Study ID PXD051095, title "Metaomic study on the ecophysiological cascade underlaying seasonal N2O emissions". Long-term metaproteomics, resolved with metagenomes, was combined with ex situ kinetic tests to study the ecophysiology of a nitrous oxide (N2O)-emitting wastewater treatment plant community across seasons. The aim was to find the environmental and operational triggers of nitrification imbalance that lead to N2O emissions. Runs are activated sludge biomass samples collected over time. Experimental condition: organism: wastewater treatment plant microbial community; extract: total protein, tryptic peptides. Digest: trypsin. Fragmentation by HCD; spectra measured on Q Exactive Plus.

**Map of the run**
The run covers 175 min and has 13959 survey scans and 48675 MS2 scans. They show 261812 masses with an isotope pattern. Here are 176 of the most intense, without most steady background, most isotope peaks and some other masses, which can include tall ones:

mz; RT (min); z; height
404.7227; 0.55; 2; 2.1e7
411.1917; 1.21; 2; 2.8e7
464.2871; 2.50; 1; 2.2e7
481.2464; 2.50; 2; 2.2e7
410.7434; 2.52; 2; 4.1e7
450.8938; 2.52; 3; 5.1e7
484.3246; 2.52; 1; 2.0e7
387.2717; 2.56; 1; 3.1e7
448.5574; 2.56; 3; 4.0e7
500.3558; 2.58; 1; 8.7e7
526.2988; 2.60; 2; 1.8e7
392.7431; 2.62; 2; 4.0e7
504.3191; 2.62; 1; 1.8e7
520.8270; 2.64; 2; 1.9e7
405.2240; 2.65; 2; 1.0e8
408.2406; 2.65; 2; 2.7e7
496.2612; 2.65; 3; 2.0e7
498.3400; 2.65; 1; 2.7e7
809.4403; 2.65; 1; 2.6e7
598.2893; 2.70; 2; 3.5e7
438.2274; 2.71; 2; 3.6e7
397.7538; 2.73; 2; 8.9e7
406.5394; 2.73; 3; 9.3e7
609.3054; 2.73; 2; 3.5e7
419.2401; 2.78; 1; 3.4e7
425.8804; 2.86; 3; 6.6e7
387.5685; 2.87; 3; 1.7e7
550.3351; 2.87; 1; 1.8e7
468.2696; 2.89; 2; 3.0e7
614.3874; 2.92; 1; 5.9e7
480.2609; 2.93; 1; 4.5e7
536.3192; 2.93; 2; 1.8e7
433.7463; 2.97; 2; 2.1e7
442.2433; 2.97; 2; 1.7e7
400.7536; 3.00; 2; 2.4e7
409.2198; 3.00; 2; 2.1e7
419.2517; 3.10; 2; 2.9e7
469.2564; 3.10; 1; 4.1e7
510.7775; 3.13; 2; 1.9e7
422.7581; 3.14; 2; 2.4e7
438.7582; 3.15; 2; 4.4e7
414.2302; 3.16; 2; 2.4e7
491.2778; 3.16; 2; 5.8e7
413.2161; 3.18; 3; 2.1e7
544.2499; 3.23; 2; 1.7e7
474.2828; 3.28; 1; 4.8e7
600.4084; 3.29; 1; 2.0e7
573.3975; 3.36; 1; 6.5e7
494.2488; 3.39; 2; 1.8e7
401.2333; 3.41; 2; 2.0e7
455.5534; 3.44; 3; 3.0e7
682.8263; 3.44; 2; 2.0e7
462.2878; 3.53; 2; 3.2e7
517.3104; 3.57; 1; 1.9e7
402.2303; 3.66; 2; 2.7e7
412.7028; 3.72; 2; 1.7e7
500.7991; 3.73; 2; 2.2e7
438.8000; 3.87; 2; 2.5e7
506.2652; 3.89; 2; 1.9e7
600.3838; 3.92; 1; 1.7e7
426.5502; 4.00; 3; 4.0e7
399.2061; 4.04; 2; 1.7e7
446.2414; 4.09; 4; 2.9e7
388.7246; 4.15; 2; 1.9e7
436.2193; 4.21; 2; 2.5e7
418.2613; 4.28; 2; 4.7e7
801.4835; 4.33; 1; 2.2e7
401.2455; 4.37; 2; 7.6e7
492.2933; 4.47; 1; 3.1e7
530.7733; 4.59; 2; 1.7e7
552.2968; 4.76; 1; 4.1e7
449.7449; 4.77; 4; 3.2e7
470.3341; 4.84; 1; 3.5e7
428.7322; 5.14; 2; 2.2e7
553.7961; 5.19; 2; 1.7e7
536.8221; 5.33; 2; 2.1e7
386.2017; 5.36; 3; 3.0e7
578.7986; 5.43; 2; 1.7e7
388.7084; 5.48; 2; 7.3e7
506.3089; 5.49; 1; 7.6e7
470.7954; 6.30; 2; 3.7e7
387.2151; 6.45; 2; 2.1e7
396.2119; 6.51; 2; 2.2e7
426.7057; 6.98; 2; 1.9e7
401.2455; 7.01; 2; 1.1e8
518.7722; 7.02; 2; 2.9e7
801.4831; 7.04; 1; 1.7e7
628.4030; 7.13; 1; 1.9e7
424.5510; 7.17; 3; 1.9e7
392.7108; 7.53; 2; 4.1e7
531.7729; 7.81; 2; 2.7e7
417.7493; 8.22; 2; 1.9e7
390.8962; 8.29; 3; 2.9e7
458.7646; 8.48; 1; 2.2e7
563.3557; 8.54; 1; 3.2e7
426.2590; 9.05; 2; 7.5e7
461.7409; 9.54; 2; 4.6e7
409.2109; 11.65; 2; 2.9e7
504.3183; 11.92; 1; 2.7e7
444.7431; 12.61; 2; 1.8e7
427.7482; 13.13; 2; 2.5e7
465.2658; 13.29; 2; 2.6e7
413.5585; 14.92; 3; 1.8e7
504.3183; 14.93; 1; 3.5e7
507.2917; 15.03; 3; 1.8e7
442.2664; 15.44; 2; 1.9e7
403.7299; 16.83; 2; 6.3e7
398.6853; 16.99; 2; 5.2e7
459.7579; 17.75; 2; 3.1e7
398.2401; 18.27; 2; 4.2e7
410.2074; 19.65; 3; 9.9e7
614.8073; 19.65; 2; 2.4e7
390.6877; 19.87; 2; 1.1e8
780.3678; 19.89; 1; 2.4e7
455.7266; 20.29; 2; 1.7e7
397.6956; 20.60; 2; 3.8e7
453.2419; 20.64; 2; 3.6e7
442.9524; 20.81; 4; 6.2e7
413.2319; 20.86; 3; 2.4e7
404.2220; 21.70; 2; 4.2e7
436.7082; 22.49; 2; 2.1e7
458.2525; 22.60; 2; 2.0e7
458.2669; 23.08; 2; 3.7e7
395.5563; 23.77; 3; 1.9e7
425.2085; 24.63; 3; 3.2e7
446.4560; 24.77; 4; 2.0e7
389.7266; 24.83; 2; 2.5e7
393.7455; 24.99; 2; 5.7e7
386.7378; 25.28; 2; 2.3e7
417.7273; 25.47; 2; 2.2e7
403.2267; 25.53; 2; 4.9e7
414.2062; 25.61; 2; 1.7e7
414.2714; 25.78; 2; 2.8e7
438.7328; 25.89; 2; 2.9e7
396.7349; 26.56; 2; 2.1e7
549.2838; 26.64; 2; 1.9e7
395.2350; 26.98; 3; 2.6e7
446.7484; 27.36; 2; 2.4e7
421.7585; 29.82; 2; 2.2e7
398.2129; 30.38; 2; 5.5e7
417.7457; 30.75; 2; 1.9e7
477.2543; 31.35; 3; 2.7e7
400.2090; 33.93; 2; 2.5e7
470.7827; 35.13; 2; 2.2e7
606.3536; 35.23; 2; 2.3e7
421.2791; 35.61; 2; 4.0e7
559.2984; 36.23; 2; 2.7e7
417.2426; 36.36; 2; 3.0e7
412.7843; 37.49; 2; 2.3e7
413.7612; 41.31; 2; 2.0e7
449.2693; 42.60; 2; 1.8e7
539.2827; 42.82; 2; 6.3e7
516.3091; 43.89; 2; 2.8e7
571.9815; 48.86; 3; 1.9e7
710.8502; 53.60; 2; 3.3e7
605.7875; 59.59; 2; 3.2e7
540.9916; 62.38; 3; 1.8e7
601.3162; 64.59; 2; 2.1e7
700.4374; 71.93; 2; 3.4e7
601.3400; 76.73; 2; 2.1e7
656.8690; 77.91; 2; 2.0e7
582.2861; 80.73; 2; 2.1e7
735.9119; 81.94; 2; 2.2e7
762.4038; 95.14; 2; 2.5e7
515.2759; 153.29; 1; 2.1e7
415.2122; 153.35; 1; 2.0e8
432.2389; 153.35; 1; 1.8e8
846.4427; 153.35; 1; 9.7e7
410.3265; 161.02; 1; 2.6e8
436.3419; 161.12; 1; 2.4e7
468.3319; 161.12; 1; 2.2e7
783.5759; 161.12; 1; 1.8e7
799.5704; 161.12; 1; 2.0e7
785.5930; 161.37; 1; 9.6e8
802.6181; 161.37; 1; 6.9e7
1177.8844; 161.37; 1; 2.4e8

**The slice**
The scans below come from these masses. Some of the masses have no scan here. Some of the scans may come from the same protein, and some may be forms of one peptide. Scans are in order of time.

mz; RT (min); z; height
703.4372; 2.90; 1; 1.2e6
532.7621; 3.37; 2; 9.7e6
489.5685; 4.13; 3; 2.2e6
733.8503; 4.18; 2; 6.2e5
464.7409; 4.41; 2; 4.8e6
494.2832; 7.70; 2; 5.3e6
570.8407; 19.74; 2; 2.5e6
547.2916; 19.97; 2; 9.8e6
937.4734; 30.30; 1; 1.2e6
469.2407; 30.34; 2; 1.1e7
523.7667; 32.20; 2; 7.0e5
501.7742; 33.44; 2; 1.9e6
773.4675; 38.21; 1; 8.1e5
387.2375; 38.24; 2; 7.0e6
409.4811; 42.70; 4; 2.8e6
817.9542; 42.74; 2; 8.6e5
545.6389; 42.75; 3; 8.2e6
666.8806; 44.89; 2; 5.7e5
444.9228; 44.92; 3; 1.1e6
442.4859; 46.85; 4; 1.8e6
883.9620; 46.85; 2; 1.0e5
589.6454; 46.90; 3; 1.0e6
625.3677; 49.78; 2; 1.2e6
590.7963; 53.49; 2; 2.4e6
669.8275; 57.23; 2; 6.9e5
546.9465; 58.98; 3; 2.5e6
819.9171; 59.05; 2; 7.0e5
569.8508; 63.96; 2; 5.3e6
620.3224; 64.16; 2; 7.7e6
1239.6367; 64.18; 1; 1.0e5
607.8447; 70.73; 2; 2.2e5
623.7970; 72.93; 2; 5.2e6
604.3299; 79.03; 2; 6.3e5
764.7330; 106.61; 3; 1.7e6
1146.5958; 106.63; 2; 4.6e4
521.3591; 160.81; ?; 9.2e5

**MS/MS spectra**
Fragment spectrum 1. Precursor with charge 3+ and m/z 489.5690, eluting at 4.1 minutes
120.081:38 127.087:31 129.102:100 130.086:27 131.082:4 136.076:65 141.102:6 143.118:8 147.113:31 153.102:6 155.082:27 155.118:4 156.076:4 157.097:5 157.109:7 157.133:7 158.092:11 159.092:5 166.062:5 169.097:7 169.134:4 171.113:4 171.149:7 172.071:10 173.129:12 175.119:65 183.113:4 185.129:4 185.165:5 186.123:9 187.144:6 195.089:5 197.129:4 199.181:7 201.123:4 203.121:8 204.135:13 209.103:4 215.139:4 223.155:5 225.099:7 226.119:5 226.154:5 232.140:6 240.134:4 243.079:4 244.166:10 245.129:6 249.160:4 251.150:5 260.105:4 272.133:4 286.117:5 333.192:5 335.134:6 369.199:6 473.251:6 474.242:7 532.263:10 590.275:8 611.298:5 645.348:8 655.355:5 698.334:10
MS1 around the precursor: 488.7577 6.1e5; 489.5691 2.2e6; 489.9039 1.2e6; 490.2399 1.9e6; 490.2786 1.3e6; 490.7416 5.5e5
Candidate: GPMVGNNVSHANNR
ID confidence: very likely
Could also be: none
Protein: Large ribosomal subunit protein bL28 (rpmB, A0A6A7RPE1, Candidatus Accumulibacter)
Matched peaks: 175.12 is y1, 127.09 is a2, 155.08 is b2, 158.09 is y1-NH3, 698.33 is y6, 157.11 is y1-H2O, 474.24 is y4, 286.12 is int. GNN, 611.30 is y5, 272.13 is y2-NH3

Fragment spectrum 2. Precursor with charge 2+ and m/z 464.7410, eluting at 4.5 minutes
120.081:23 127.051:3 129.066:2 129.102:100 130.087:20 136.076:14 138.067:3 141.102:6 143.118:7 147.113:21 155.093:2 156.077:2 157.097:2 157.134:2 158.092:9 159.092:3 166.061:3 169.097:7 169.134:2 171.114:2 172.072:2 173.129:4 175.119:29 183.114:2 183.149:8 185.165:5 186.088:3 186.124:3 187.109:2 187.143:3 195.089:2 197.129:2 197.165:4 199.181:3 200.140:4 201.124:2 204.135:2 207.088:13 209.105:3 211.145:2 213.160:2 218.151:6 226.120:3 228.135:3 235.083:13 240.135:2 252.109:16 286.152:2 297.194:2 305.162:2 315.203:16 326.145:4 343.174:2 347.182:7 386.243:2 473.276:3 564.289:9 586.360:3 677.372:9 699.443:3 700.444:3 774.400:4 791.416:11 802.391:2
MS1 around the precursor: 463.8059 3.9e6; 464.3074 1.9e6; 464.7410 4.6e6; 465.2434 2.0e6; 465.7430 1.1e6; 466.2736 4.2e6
Candidate: HNLGFGQR
ID confidence: near certain
Could also be: none
Protein: Glutathione-dependent peroxiredoxin (E4Q23_05025, A0ABX1TWH4, Candidatus Accumulibacter)
Matched peaks: 175.12 is y1, 120.08 is F immonium, 252.11 is b2, 235.08 is b2-NH3, 791.42 is y7, 564.29 is y5, 677.37 is y6, 158.09 is y1-NH3, 347.18 is b3-H2O, 343.17 is y3-NH3, 286.15 is y2-NH3

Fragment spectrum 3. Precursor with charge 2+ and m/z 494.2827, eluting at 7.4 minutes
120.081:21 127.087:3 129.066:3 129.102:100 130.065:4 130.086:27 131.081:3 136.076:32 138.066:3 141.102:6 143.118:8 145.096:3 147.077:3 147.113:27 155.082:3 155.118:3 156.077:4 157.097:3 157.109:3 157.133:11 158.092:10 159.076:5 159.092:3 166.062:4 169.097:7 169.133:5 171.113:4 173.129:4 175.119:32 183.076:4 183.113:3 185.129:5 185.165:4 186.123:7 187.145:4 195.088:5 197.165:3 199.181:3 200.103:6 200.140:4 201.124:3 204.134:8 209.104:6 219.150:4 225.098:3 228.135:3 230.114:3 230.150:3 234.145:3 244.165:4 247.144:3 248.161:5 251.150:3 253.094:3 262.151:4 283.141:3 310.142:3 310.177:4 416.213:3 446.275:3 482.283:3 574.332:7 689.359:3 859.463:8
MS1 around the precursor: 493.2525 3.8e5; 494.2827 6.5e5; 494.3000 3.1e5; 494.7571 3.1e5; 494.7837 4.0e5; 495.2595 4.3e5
Candidate: KGLDQAISR
ID confidence: near certain
Could also be: none
Protein: Isocitrate lyase (aceA, A0A080M2M9, Candidatus Accumulibacter)
Matched peaks: 175.12 is y1, 158.09 is y1-NH3, 859.46 is y8, 574.33 is y5, 186.12 is b2, 169.10 is b2-NH3, 262.15 is y2, 157.11 is y1-H2O, 446.28 is y4, 689.36 is y6

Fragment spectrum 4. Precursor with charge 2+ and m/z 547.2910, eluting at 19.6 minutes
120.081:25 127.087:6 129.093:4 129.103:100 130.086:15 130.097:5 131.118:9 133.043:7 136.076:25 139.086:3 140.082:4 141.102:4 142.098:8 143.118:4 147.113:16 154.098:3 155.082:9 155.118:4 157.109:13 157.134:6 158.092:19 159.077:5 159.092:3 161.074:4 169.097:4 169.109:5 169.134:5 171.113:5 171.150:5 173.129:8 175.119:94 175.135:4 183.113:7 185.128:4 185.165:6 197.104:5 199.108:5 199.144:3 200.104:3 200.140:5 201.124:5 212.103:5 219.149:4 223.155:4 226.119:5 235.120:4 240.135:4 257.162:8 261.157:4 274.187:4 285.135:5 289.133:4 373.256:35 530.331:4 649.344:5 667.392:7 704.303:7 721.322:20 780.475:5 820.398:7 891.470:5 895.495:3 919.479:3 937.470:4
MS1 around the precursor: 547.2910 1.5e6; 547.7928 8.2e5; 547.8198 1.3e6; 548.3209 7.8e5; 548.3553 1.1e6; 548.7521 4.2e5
Candidate: RGYSAADVVR
ID confidence: very likely
Could also be: none
Protein: Isocitrate lyase (aceA, A0A080M2M9, Candidatus Accumulibacter)
Matched peaks: 175.12 is y1, 373.26 is y3, 136.08 is Y immonium, 721.32 is b7, 158.09 is y1-NH3, 157.11 is y1-H2O, 257.16 is y2-NH3, 820.40 is b8, 704.30 is b7-NH3, 197.10 is b2-NH3, 891.47 is a9, 937.47 is y9, 274.19 is y2, 919.48 is b9

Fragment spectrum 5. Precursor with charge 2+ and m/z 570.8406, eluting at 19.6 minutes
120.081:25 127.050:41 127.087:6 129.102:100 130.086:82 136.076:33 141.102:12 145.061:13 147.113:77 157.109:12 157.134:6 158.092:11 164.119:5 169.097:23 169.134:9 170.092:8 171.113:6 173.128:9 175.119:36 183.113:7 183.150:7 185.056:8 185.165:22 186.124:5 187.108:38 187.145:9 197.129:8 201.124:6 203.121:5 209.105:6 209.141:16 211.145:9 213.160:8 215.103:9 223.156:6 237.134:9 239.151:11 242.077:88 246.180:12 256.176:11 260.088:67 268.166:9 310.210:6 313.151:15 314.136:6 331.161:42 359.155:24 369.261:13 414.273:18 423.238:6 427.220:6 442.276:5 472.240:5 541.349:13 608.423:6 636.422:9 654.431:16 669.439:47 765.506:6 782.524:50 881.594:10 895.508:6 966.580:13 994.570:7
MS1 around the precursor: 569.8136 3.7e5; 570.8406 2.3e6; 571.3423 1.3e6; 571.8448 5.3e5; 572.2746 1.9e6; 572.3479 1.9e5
Candidate: GSDVIVRPAVK
ID confidence: near certain
Could also be: none
Protein: Large ribosomal subunit protein uL3 (rplC, A0A084Y6J1, Candidatus Accumulibacter)
Matched peaks: 129.10 is y1-H2O, 242.08 is b3-H2O, 130.09 is y1-NH3, 147.11 is y1, 260.09 is b3, 782.52 is y7, 669.44 is y6, 331.16 is a4, 127.05 is b2-H2O, 187.11 is int. DV-CO, 359.16 is b4, 169.10 is int. PA, 185.17 is int. VI-CO, 414.27 is y4, 145.06 is b2, 369.26 is int. IVR, 966.58 is a10, 246.18 is y2, 141.10 is int. PA-CO, 256.18 is int. VR, 881.59 is y8, 215.10 is int. DV, 268.17 is int. PAV, 213.16 is int. VI, 994.57 is b10, 895.51 is b9, 765.51 is y7-NH3, 171.11 is int. AV, 472.24 is b5

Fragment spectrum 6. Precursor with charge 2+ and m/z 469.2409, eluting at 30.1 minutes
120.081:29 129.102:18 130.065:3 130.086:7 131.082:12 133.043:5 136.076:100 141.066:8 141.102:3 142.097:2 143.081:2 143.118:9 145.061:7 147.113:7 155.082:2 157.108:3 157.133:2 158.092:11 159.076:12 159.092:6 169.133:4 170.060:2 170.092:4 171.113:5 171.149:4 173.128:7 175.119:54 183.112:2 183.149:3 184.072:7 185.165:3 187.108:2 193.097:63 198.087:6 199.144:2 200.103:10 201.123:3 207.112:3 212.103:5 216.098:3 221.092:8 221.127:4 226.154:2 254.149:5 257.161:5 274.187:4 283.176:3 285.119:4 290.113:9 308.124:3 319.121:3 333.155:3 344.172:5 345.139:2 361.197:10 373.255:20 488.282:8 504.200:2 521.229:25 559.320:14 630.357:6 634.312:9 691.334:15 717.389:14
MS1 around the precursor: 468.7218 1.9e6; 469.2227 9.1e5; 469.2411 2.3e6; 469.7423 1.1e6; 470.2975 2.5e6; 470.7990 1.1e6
Relative to scan 4, the neutral mass is about 156.10 Da lighter. Recurring here: that scan's y1, y2 and y3.
Candidate: GYSAADVVR
ID confidence: near certain
Could also be: none
Protein: Isocitrate lyase (aceA, A0A080M2M9, Candidatus Accumulibacter)
Matched peaks: 136.08 is Y immonium, 193.10 is a2, 175.12 is y1, 373.26 is y3, 717.39 is y7, 559.32 is y5, 159.08 is int. SA, 131.08 is int. SA-CO, 158.09 is y1-NH3, 290.11 is b3-H2O, 221.09 is b2, 141.07 is int. SA-H2O, 488.28 is y4, 630.36 is y6, 257.16 is y2-NH3, 274.19 is y2, 171.15 is int. VV-CO, 157.11 is y1-H2O, 308.12 is b3, 143.08 is int. AA, 199.14 is int. VV, 345.14 is int. SAAD

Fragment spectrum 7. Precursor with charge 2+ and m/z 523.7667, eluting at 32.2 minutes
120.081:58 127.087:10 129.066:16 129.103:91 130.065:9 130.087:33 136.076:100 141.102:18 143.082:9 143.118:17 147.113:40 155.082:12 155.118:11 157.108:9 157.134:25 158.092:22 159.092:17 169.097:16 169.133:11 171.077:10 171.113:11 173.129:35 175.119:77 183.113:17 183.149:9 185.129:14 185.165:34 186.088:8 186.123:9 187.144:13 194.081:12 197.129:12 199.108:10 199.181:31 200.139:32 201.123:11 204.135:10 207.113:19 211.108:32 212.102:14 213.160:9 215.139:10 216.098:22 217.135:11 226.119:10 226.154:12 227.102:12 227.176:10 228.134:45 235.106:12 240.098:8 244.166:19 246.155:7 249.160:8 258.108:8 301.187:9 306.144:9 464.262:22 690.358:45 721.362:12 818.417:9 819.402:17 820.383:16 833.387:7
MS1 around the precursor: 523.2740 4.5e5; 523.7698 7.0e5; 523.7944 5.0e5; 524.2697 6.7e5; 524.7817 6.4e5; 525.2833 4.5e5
Candidate: VQEPEFAAR
ID confidence: likely
Could also be: none
Protein: Isocitrate lyase (aceA, A0A080M2M9, Candidatus Accumulibacter), if the peptide is right
Matched peaks: 175.12 is y1, 120.08 is F immonium, 228.13 is b2, 690.36 is y6, 211.11 is b2-NH3, 200.14 is a2, 158.09 is y1-NH3, 464.26 is y4, 819.40 is y7, 157.11 is y1-H2O, 246.16 is y2

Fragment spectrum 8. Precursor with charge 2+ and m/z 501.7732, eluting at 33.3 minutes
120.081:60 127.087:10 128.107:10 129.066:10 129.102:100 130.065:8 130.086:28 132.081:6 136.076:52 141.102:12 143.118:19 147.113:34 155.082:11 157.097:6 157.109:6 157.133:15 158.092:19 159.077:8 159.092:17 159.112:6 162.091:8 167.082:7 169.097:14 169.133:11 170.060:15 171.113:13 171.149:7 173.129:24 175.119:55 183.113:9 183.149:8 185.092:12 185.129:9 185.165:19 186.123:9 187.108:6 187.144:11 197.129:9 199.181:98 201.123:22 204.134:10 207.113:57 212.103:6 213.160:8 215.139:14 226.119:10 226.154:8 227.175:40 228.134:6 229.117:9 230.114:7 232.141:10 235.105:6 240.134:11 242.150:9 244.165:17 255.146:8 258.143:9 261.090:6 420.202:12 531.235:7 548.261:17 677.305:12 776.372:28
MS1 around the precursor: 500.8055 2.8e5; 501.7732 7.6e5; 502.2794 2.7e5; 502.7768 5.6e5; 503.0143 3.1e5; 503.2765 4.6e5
Candidate: LIVEQGMGR
ID confidence: very likely
Could also be: none
Protein: Cytochrome c domain-containing protein (NIDE3294, D8PI96, Nitrospira defluvii)
Matched peaks: 199.18 is a2, 175.12 is y1, 227.18 is b2, 776.37 is y7, 158.09 is y1-NH3, 548.26 is y5, 677.31 is y6, 420.20 is y4, 232.14 is y2, 531.24 is y5-NH3, 157.11 is y1-H2O

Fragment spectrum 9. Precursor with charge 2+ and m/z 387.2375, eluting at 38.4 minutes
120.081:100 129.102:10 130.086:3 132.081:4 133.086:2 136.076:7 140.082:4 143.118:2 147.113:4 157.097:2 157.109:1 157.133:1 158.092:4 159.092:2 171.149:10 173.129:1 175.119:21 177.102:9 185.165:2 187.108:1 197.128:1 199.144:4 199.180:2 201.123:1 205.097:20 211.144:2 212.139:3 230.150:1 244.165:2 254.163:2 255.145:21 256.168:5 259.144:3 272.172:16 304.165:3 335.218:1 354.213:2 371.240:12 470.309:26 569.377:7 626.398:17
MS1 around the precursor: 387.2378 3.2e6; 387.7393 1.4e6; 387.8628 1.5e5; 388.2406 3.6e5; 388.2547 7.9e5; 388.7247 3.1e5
Candidate: FGVVVPR
ID confidence: very likely
Could also be: none
Protein: Succinate--CoA ligase [ADP-forming] subunit beta (sucC, A0A5S4EGN4, Candidatus Accumulibacter)
Matched peaks: 120.08 is F immonium, 470.31 is y4, 175.12 is y1, 255.15 is y2-NH3, 205.10 is b2, 626.40 is y6, 272.17 is y2, 371.24 is y3, 129.10 is int. GV-CO, 171.15 is int. VV-CO, 177.10 is a2, 569.38 is y5, 199.14 is int. VV, 158.09 is y1-NH3, 304.17 is b3, 354.21 is y3-NH3, 157.10 is int. GV, 254.16 is y2-H2O, 157.11 is y1-H2O, 197.13 is int. VP

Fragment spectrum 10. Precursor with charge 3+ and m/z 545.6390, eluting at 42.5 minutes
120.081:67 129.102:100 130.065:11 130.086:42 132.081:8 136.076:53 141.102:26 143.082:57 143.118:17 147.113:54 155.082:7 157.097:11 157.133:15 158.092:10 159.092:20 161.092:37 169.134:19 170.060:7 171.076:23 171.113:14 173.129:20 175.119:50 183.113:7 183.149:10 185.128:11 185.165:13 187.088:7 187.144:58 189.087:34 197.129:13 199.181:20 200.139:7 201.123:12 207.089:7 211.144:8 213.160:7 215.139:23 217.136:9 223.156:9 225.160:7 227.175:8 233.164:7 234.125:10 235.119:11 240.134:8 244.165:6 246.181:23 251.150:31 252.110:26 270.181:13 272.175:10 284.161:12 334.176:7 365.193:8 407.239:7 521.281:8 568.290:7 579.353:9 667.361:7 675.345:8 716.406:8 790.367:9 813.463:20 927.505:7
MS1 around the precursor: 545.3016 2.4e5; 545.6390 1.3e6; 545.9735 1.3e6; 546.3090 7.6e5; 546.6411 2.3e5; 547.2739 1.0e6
Candidate: STLGVLHNPHSFVVK
ID confidence: near certain
Could also be: none
Protein: Rhamnogalacturonan lyase domain-containing protein (NIDE3308, D8PIA9, Nitrospira defluvii)
Matched peaks: 129.10 is y1-H2O, 120.08 is F immonium, 147.11 is y1, 130.09 is y1-NH3, 161.09 is a2, 189.09 is b2, 171.08 is b2-H2O, 246.18 is y2, 813.46 is y7, 173.13 is y3(2+), 270.18 is int. LGV, 284.16 is b3-H2O, 579.35 is y5, 365.19 is int. LHN, 716.41 is y6, 334.18 is int. SFV, 568.29 is int. PHSFV, 927.51 is y8, 407.24 is y7(2+), 667.36 is int. PHSFVV

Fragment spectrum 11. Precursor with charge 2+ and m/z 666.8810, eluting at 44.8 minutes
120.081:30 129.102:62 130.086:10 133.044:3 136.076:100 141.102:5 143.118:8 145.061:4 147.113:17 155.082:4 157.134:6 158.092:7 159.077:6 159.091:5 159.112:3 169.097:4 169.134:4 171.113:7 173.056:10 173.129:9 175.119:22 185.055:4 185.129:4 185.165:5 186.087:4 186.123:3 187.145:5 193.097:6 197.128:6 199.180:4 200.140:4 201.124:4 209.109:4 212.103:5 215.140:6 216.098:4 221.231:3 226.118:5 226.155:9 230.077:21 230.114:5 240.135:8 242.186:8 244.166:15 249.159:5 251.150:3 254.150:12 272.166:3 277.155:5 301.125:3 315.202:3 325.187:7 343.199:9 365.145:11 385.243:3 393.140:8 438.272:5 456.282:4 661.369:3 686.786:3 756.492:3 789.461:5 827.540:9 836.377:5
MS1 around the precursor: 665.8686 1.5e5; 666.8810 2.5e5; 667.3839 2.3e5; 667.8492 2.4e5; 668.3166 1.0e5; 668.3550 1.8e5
Candidate: DGGYIAGTIIKPK
ID confidence: near certain
Could also be: none
Protein: Ribulose bisphosphate carboxylase (E4Q23_04245, A0ABX1TS07, Candidatus Accumulibacter)
Matched peaks: 136.08 is Y immonium, 129.10 is y1-H2O, 230.08 is b3, 147.11 is y1, 244.17 is y2, 365.15 is a4, 130.09 is y1-NH3, 173.06 is b2, 827.54 is y8, 226.16 is y2-H2O, 343.20 is int. IAGT, 393.14 is b4, 230.11 is int. AGT, 212.10 is int. AGT-H2O, 145.06 is a2, 385.24 is int. GTII, 756.49 is y7

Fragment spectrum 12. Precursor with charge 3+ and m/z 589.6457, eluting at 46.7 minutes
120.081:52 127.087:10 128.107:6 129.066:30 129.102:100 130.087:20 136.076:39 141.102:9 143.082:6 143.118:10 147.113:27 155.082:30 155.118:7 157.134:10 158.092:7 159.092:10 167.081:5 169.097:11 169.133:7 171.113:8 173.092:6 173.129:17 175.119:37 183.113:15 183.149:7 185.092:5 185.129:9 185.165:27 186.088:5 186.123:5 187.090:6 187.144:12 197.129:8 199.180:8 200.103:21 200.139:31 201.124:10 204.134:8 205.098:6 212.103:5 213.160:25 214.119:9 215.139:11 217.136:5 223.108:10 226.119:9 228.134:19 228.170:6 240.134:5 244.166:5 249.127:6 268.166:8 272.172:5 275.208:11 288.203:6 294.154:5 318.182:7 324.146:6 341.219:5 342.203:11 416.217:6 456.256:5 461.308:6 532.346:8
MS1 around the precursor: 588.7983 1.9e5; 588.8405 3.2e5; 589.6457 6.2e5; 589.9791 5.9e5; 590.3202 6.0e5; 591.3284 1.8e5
Candidate: AGAAGVHWEDQLASVKK
ID confidence: very likely
Could also be: none
Protein: Isocitrate lyase (aceA, A0A080M2M9, Candidatus Accumulibacter)
Matched peaks: 129.10 is y1-H2O, 129.07 is b2, 147.11 is y1, 200.10 is b3, 130.09 is y1-NH3, 275.21 is y2, 159.09 is W immonium, 532.35 is y5, 461.31 is y4

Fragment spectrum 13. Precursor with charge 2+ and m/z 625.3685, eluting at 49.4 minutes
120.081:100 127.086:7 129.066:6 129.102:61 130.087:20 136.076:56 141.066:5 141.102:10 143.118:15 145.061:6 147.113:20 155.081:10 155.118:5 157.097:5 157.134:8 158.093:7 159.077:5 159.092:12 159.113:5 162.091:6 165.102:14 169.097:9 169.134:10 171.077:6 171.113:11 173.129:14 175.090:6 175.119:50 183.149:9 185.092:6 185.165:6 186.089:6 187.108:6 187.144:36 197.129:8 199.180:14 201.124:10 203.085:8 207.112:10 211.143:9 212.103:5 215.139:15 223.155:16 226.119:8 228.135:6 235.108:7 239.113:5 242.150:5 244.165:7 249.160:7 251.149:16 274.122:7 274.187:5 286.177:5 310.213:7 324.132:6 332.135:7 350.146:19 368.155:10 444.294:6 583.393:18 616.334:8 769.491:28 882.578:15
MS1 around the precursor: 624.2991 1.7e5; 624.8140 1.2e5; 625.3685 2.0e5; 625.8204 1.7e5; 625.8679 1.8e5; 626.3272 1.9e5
Candidate: ETHLSVPLVVR
ID confidence: likely
Could also be: none
Protein: Succinate--CoA ligase [ADP-forming] subunit beta (sucC, A0A5S4EGN4, Candidatus Accumulibacter), if the peptide is right
Matched peaks: 175.12 is y1, 769.49 is y7, 350.15 is b3-H2O, 583.39 is y5, 882.58 is y8, 368.16 is b3, 158.09 is y1-NH3, 274.19 is y2

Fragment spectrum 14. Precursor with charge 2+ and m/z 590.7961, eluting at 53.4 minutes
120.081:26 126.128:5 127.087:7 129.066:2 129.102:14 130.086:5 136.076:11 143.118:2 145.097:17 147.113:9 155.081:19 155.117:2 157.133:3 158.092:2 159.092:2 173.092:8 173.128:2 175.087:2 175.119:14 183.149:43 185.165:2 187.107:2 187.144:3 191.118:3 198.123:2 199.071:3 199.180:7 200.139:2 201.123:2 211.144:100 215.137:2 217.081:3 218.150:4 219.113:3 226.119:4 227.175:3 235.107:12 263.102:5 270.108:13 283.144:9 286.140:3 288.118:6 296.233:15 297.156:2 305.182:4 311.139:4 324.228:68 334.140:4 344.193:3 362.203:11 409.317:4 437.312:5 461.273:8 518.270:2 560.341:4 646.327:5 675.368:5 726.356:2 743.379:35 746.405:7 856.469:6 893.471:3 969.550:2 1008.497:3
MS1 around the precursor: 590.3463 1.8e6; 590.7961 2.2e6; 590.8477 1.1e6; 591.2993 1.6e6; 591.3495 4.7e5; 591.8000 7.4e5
Candidate: ATDFADVVGSAK
ID confidence: near certain
Could also be: none
Protein: Putative ABC-type branched-chain amino acid transport systems periplasmic component-like protein (BN381_150102, R4YX97, Candidatus Neomicrothrix)
Matched peaks: 120.08 is F immonium, 155.08 is b2-H2O, 145.10 is a2, 129.10 is y1-H2O, 270.11 is b3-H2O, 362.20 is y4, 147.11 is y1, 173.09 is b2, 461.27 is y5, 746.41 is y8, 288.12 is b3, 675.37 is y7, 130.09 is y1-NH3, 218.15 is y2, 560.34 is y6, 305.18 is y3, 334.14 is int. DFA, 893.47 is y9, 344.19 is y4-H2O, 1008.50 is y10, 286.14 is int. ADV, 201.12 is y2-NH3, 200.14 is y2-H2O

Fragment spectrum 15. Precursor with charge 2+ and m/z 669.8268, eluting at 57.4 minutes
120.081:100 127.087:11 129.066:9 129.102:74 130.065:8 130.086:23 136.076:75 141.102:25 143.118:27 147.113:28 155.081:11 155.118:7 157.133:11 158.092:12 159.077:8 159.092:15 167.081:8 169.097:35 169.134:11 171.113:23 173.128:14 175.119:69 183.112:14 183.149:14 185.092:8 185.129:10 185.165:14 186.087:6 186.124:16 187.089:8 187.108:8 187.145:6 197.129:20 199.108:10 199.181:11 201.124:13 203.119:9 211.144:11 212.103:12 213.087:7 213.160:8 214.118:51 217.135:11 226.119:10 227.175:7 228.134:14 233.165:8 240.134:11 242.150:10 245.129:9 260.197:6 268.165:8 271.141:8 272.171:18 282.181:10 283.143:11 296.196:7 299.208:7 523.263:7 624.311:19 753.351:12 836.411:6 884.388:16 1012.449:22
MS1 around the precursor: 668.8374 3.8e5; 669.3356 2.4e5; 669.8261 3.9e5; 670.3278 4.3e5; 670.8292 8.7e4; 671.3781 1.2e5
Candidate: GGVLGAMETGYQR
ID confidence: near certain
Could also be: none
Protein: Fused isobutyryl-CoA mutase (icmF, A0A5S4ELZ7, Candidatus Accumulibacter)
Matched peaks: 136.08 is Y immonium, 175.12 is y1, 214.12 is b3, 1012.45 is y9, 624.31 is y5, 186.12 is a3, 884.39 is y7, 158.09 is y1-NH3, 753.35 is y6, 242.15 is int. LGA, 523.26 is y4

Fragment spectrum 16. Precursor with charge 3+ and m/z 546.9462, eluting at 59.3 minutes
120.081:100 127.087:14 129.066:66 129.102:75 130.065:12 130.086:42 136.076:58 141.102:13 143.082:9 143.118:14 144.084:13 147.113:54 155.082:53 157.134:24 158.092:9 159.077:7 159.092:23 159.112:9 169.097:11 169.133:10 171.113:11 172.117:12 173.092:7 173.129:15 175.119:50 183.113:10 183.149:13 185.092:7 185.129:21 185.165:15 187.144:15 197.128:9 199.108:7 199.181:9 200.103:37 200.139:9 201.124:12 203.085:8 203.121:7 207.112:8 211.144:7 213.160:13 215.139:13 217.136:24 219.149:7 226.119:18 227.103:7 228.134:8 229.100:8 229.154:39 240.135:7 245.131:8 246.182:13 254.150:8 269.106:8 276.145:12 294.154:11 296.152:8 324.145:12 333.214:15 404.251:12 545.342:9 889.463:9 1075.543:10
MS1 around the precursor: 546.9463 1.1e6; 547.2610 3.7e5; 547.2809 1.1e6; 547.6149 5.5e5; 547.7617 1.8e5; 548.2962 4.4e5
Compared with scan 12, this peptide measures about 128.10 Da lighter. Recurring here: that scan's b2, b3 and y1. Moved by the same mass: that scan's y4 to 333.21 (y3 here), y5 to 404.25 (y4 here).
Candidate: AGAAGVHWEDQLASVK
ID confidence: near certain
Could also be: none
Protein: Isocitrate lyase (aceA, A0A080M2M9, Candidatus Accumulibacter)
Matched peaks: 129.10 is y1-H2O, 129.07 is b2, 147.11 is y1, 130.09 is y1-NH3, 229.15 is y2-NH3, 200.10 is b3, 159.09 is W immonium, 333.21 is y3, 246.18 is y2, 404.25 is y4, 294.15 is int. GVH, 1075.54 is y9, 889.46 is y8, 228.13 is int. AGV

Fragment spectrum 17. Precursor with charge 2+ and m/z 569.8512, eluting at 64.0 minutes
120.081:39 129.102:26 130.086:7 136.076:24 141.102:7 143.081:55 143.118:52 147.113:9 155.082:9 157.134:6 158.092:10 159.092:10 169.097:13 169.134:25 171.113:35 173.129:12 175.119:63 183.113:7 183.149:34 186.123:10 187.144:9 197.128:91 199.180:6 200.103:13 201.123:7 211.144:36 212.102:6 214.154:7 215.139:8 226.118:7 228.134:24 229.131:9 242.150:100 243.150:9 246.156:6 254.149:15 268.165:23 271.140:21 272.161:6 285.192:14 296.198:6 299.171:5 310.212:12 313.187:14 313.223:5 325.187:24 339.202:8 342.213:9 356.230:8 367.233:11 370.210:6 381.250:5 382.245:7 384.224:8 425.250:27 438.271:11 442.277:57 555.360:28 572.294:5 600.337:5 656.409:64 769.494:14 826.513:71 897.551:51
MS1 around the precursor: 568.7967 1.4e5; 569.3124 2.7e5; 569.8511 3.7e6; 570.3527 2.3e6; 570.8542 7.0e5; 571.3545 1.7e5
Candidate: AAVAGLTLPVAR
ID confidence: near certain
Could also be: none
Protein: 3-hydroxyacyl-CoA dehydrogenase (CRU78_14050, A0A6A7RXC0, Candidatus Accumulibacter)
Matched peaks: 242.15 is b3, 197.13 is int. PV, 826.51 is y8, 656.41 is y6, 175.12 is y1, 442.28 is y4, 143.08 is b2, 143.12 is int. AV-CO, 897.55 is y9, 211.14 is int. LP, 171.11 is int. AV, 183.15 is int. LP-CO, 555.36 is y5, 425.25 is y4-NH3, 169.13 is int. PV-CO, 228.13 is int. VAG, 268.17 is int. PVA, 254.15 is int. GLT-H2O, 313.19 is b4, 769.49 is y7, 285.19 is a4, 310.21 is int. LPV, 158.09 is y1-NH3, 342.21 is a5, 187.14 is int. LT-CO, 229.13 is y2-NH3, 215.14 is int. LT, 214.15 is a3, 246.16 is y2, 272.16 is int. GLT, 370.21 is b5, 299.17 is int. AVAG, 381.25 is int. LPVA

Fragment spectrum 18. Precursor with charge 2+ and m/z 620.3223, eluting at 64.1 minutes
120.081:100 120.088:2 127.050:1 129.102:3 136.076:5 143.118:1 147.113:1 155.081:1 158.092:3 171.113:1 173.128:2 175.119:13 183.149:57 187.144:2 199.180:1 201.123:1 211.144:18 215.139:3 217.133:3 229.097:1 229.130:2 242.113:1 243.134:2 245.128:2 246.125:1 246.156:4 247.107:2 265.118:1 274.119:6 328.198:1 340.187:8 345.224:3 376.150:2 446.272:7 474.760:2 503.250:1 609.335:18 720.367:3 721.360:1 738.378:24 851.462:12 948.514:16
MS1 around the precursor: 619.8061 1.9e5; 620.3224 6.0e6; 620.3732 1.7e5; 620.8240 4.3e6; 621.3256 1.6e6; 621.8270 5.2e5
Candidate: GSFPIEYTVAR
ID confidence: near certain
Could also be: none
Protein: Isocitrate lyase (aceA, A0A080M2M9, Candidatus Accumulibacter)
Matched peaks: 120.08 is F immonium, 183.15 is int. PI-CO, 738.38 is y6, 609.34 is y5, 211.14 is int. PI, 948.51 is y8, 175.12 is y1, 851.46 is y7, 340.19 is int. PIE, 446.27 is y4, 274.12 is b3-H2O, 136.08 is Y immonium, 246.16 is y2, 217.13 is int. FP-CO, 345.22 is y3, 215.14 is int. IE-CO, 720.37 is y6-H2O, 158.09 is y1-NH3, 245.13 is int. FP, 229.13 is y2-NH3, 243.13 is int. IE, 474.76 is y8(2+), 247.11 is int. YT-H2O, 173.13 is int. TV-CO, 265.12 is int. YT, 127.05 is b2-H2O, 503.25 is int. PIEY, 328.20 is y3-NH3, 171.11 is int. VA, 201.12 is int. TV, 143.12 is int. VA-CO

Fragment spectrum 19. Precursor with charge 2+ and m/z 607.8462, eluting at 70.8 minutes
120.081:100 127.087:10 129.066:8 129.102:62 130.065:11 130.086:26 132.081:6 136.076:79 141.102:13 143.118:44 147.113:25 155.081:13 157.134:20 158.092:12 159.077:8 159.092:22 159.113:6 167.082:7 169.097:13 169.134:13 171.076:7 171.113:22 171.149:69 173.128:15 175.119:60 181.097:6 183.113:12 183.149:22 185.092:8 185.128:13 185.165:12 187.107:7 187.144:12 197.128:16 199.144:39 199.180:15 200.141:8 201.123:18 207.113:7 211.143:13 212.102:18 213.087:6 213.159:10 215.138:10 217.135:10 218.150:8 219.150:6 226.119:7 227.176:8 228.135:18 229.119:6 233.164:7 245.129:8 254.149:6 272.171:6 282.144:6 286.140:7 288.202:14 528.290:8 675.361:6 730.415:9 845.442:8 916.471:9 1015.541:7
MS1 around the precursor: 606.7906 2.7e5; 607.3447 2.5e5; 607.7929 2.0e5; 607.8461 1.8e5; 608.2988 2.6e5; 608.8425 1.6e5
Candidate: VVVADAEEILR as its M+1 isotope
ID confidence: near certain
Could also be: none
Protein: DUF883 domain-containing protein (ACCUM_2593, A0A5S4ER79, Candidatus Accumulibacter)
Matched peaks: 171.15 is a2, 175.12 is y1, 199.14 is b2, 288.20 is y2, 158.09 is y1-NH3, 730.42 is y6, 916.47 is y8, 845.44 is y7, 1015.54 is y9, 286.14 is int. VAD

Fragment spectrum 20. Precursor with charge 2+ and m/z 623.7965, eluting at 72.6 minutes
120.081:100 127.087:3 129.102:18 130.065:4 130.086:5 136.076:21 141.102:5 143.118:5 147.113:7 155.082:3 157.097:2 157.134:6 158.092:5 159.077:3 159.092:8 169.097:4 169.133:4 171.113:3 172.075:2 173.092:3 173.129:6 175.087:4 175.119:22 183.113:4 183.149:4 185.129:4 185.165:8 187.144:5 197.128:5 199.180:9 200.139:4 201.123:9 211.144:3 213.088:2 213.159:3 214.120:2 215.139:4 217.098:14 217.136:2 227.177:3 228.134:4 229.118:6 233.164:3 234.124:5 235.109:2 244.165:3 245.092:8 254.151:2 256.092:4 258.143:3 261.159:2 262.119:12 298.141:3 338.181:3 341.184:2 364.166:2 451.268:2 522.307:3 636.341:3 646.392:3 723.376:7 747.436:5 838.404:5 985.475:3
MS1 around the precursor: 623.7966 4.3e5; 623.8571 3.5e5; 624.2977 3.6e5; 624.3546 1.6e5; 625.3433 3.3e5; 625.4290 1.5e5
Candidate: FNFDSNALYR
ID confidence: near certain
Could also be: none
Protein: Succinate--CoA ligase [ADP-forming] subunit beta (sucC, A0A5S4EGN4, Candidatus Accumulibacter)
Matched peaks: 120.08 is F immonium, 175.12 is y1, 136.08 is Y immonium, 262.12 is b2, 245.09 is b2-NH3, 723.38 is y6, 157.13 is int. AL-CO, 838.40 is y7, 158.09 is y1-NH3, 234.12 is a2, 185.13 is int. AL, 522.31 is y4, 636.34 is y5, 985.48 is y8, 338.18 is y2, 451.27 is y3

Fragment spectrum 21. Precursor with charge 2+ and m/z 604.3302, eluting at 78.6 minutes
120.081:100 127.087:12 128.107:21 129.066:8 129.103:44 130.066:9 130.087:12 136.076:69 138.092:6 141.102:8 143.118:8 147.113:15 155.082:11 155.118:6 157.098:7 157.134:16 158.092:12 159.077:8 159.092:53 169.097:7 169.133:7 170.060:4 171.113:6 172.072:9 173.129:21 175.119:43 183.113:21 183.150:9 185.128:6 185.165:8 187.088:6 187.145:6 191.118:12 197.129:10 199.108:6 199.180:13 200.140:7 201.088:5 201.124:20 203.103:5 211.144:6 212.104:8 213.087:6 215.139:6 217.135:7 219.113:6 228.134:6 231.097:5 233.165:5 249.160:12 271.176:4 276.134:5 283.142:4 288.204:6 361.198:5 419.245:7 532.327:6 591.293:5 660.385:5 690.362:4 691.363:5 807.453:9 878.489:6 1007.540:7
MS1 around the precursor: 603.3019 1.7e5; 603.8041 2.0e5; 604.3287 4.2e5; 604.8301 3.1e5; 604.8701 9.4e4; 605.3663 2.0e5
Candidate: VTEAFQIMLR
ID confidence: near certain
Could also be: none
Protein: Succinate--CoA ligase [ADP-forming] subunit beta (sucC, A0A5S4EGN4, Candidatus Accumulibacter)
Matched peaks: 120.08 is F immonium, 175.12 is y1, 183.11 is b2-H2O, 173.13 is a2, 201.12 is b2, 158.09 is y1-NH3, 807.45 is y6, 419.25 is y3, 1007.54 is y8, 878.49 is y7, 288.20 is y2, 532.33 is y4, 660.39 is y5, 271.18 is y2-NH3

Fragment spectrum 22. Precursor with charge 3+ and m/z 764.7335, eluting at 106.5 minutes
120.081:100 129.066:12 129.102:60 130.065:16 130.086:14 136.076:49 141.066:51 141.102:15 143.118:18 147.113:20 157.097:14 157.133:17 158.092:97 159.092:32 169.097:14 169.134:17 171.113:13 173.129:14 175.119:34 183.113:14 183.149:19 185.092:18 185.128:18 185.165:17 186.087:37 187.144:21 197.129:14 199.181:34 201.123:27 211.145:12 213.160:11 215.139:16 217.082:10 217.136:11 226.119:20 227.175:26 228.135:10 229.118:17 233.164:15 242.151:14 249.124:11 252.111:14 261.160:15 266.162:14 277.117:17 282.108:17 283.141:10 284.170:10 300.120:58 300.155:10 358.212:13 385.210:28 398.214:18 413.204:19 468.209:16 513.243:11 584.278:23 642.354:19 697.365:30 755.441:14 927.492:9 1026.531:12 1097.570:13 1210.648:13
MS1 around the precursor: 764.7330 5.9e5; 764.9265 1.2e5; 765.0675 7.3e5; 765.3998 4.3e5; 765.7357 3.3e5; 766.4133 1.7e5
Candidate: NAPSDILQGSVLADTILADNHK
ID confidence: near certain
Could also be: none
Protein: Putative ABC-type branched-chain amino acid transport systems periplasmic component-like protein (BN381_150102, R4YX97, Candidatus Neomicrothrix)
Matched peaks: 158.09 is a2, 129.10 is y1-H2O, 300.12 is int. PSD, 186.09 is b2, 697.37 is y6, 584.28 is y5, 147.11 is y1, 413.20 is int. PSDI, 398.21 is y3, 282.11 is int. PSD-H2O, 130.09 is y1-NH3, 266.16 is y2-H2O, 1097.57 is y10, 1210.65 is y11, 1026.53 is y9, 513.24 is y4, 284.17 is y2, 283.14 is b3, 300.16 is int. LAD

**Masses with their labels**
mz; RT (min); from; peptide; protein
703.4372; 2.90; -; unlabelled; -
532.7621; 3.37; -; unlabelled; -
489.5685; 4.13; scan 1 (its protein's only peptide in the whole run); GPMVGNNVSHANNR; rpmB (rests on one peptide)
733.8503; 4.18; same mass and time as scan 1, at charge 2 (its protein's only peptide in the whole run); GPMVGNNVSHANNR; rpmB (rests on one peptide)
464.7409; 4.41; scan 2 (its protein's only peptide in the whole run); HNLGFGQR; Glutathione-dependent peroxiredoxin (A0ABX1TWH4) (rests on one peptide)
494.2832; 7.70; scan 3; KGLDQAISR; aceA
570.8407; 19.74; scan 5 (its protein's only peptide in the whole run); GSDVIVRPAVK; rplC (rests on one peptide)
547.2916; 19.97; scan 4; RGYSAADVVR; aceA
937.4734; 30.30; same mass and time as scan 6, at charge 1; GYSAADVVR; aceA
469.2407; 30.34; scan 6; GYSAADVVR; aceA
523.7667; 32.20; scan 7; VQEPEFAAR (uncertain); aceA, if the peptide is right
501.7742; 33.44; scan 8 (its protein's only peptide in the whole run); LIVEQGMGR; Cytochrome c domain-containing protein (D8PI96) (rests on one peptide)
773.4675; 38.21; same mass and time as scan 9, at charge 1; FGVVVPR; sucC
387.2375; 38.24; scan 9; FGVVVPR; sucC
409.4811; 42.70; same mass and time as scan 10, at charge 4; STLGVLHNPHSFVVK; Rhamnogalacturonan lyase domain-containing protein (D8PIA9)
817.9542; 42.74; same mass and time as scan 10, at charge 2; STLGVLHNPHSFVVK; Rhamnogalacturonan lyase domain-containing protein (D8PIA9)
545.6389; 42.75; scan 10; STLGVLHNPHSFVVK; Rhamnogalacturonan lyase domain-containing protein (D8PIA9)
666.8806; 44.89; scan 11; DGGYIAGTIIKPK; Ribulose bisphosphate carboxylase (A0ABX1TS07)
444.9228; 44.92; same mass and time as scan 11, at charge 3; DGGYIAGTIIKPK; Ribulose bisphosphate carboxylase (A0ABX1TS07)
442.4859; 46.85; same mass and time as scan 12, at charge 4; AGAAGVHWEDQLASVKK; aceA
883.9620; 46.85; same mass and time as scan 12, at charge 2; AGAAGVHWEDQLASVKK; aceA
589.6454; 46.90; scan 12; AGAAGVHWEDQLASVKK; aceA
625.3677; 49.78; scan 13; ETHLSVPLVVR (uncertain); sucC, if the peptide is right
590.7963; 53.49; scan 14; ATDFADVVGSAK; Putative ABC-type branched-chain amino acid transport systems periplasmic component-like protein (R4YX97)
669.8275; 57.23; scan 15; GGVLGAMETGYQR; icmF
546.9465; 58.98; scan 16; AGAAGVHWEDQLASVK; aceA
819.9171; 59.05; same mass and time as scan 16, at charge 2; AGAAGVHWEDQLASVK; aceA
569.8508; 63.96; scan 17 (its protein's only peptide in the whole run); AAVAGLTLPVAR; 3-hydroxyacyl-CoA dehydrogenase (A0A6A7RXC0) (rests on one peptide)
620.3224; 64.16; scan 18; GSFPIEYTVAR; aceA
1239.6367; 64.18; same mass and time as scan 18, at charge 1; GSFPIEYTVAR; aceA
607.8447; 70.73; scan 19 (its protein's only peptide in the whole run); VVVADAEEILR as its M+1 isotope; DUF883 domain-containing protein (A0A5S4ER79) (rests on one peptide)
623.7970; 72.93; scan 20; FNFDSNALYR; sucC
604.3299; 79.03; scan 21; VTEAFQIMLR; sucC
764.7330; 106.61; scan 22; NAPSDILQGSVLADTILADNHK; Putative ABC-type branched-chain amino acid transport systems periplasmic component-like protein (R4YX97)
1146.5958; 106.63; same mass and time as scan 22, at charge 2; NAPSDILQGSVLADTILADNHK; Putative ABC-type branched-chain amino acid transport systems periplasmic component-like protein (R4YX97)
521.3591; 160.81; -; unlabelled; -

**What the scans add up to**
- Scans 3, 4, 6, 12, 16 and 18: 6 peptides of Isocitrate lyase (aceA, A0A080M2M9, Candidatus Accumulibacter). These scans cover residues 26-35, 38-48, 176-192 and 265-273 of its 432 residues. Scan 7 may belong here too.
- Scans 9, 20 and 21: 3 peptides of Succinate--CoA ligase [ADP-forming] subunit beta (sucC, A0A5S4EGN4, Candidatus Accumulibacter). These scans cover residues 15-21, 216-225 and 298-307 of its 386 residues. Scan 13 may belong here too.
- Scans 14 and 22: 2 peptides of Putative ABC-type branched-chain amino acid transport systems periplasmic component-like protein (BN381_150102, R4YX97, Candidatus Neomicrothrix). These scans cover residues 335-356 and 396-407 of its 460 residues.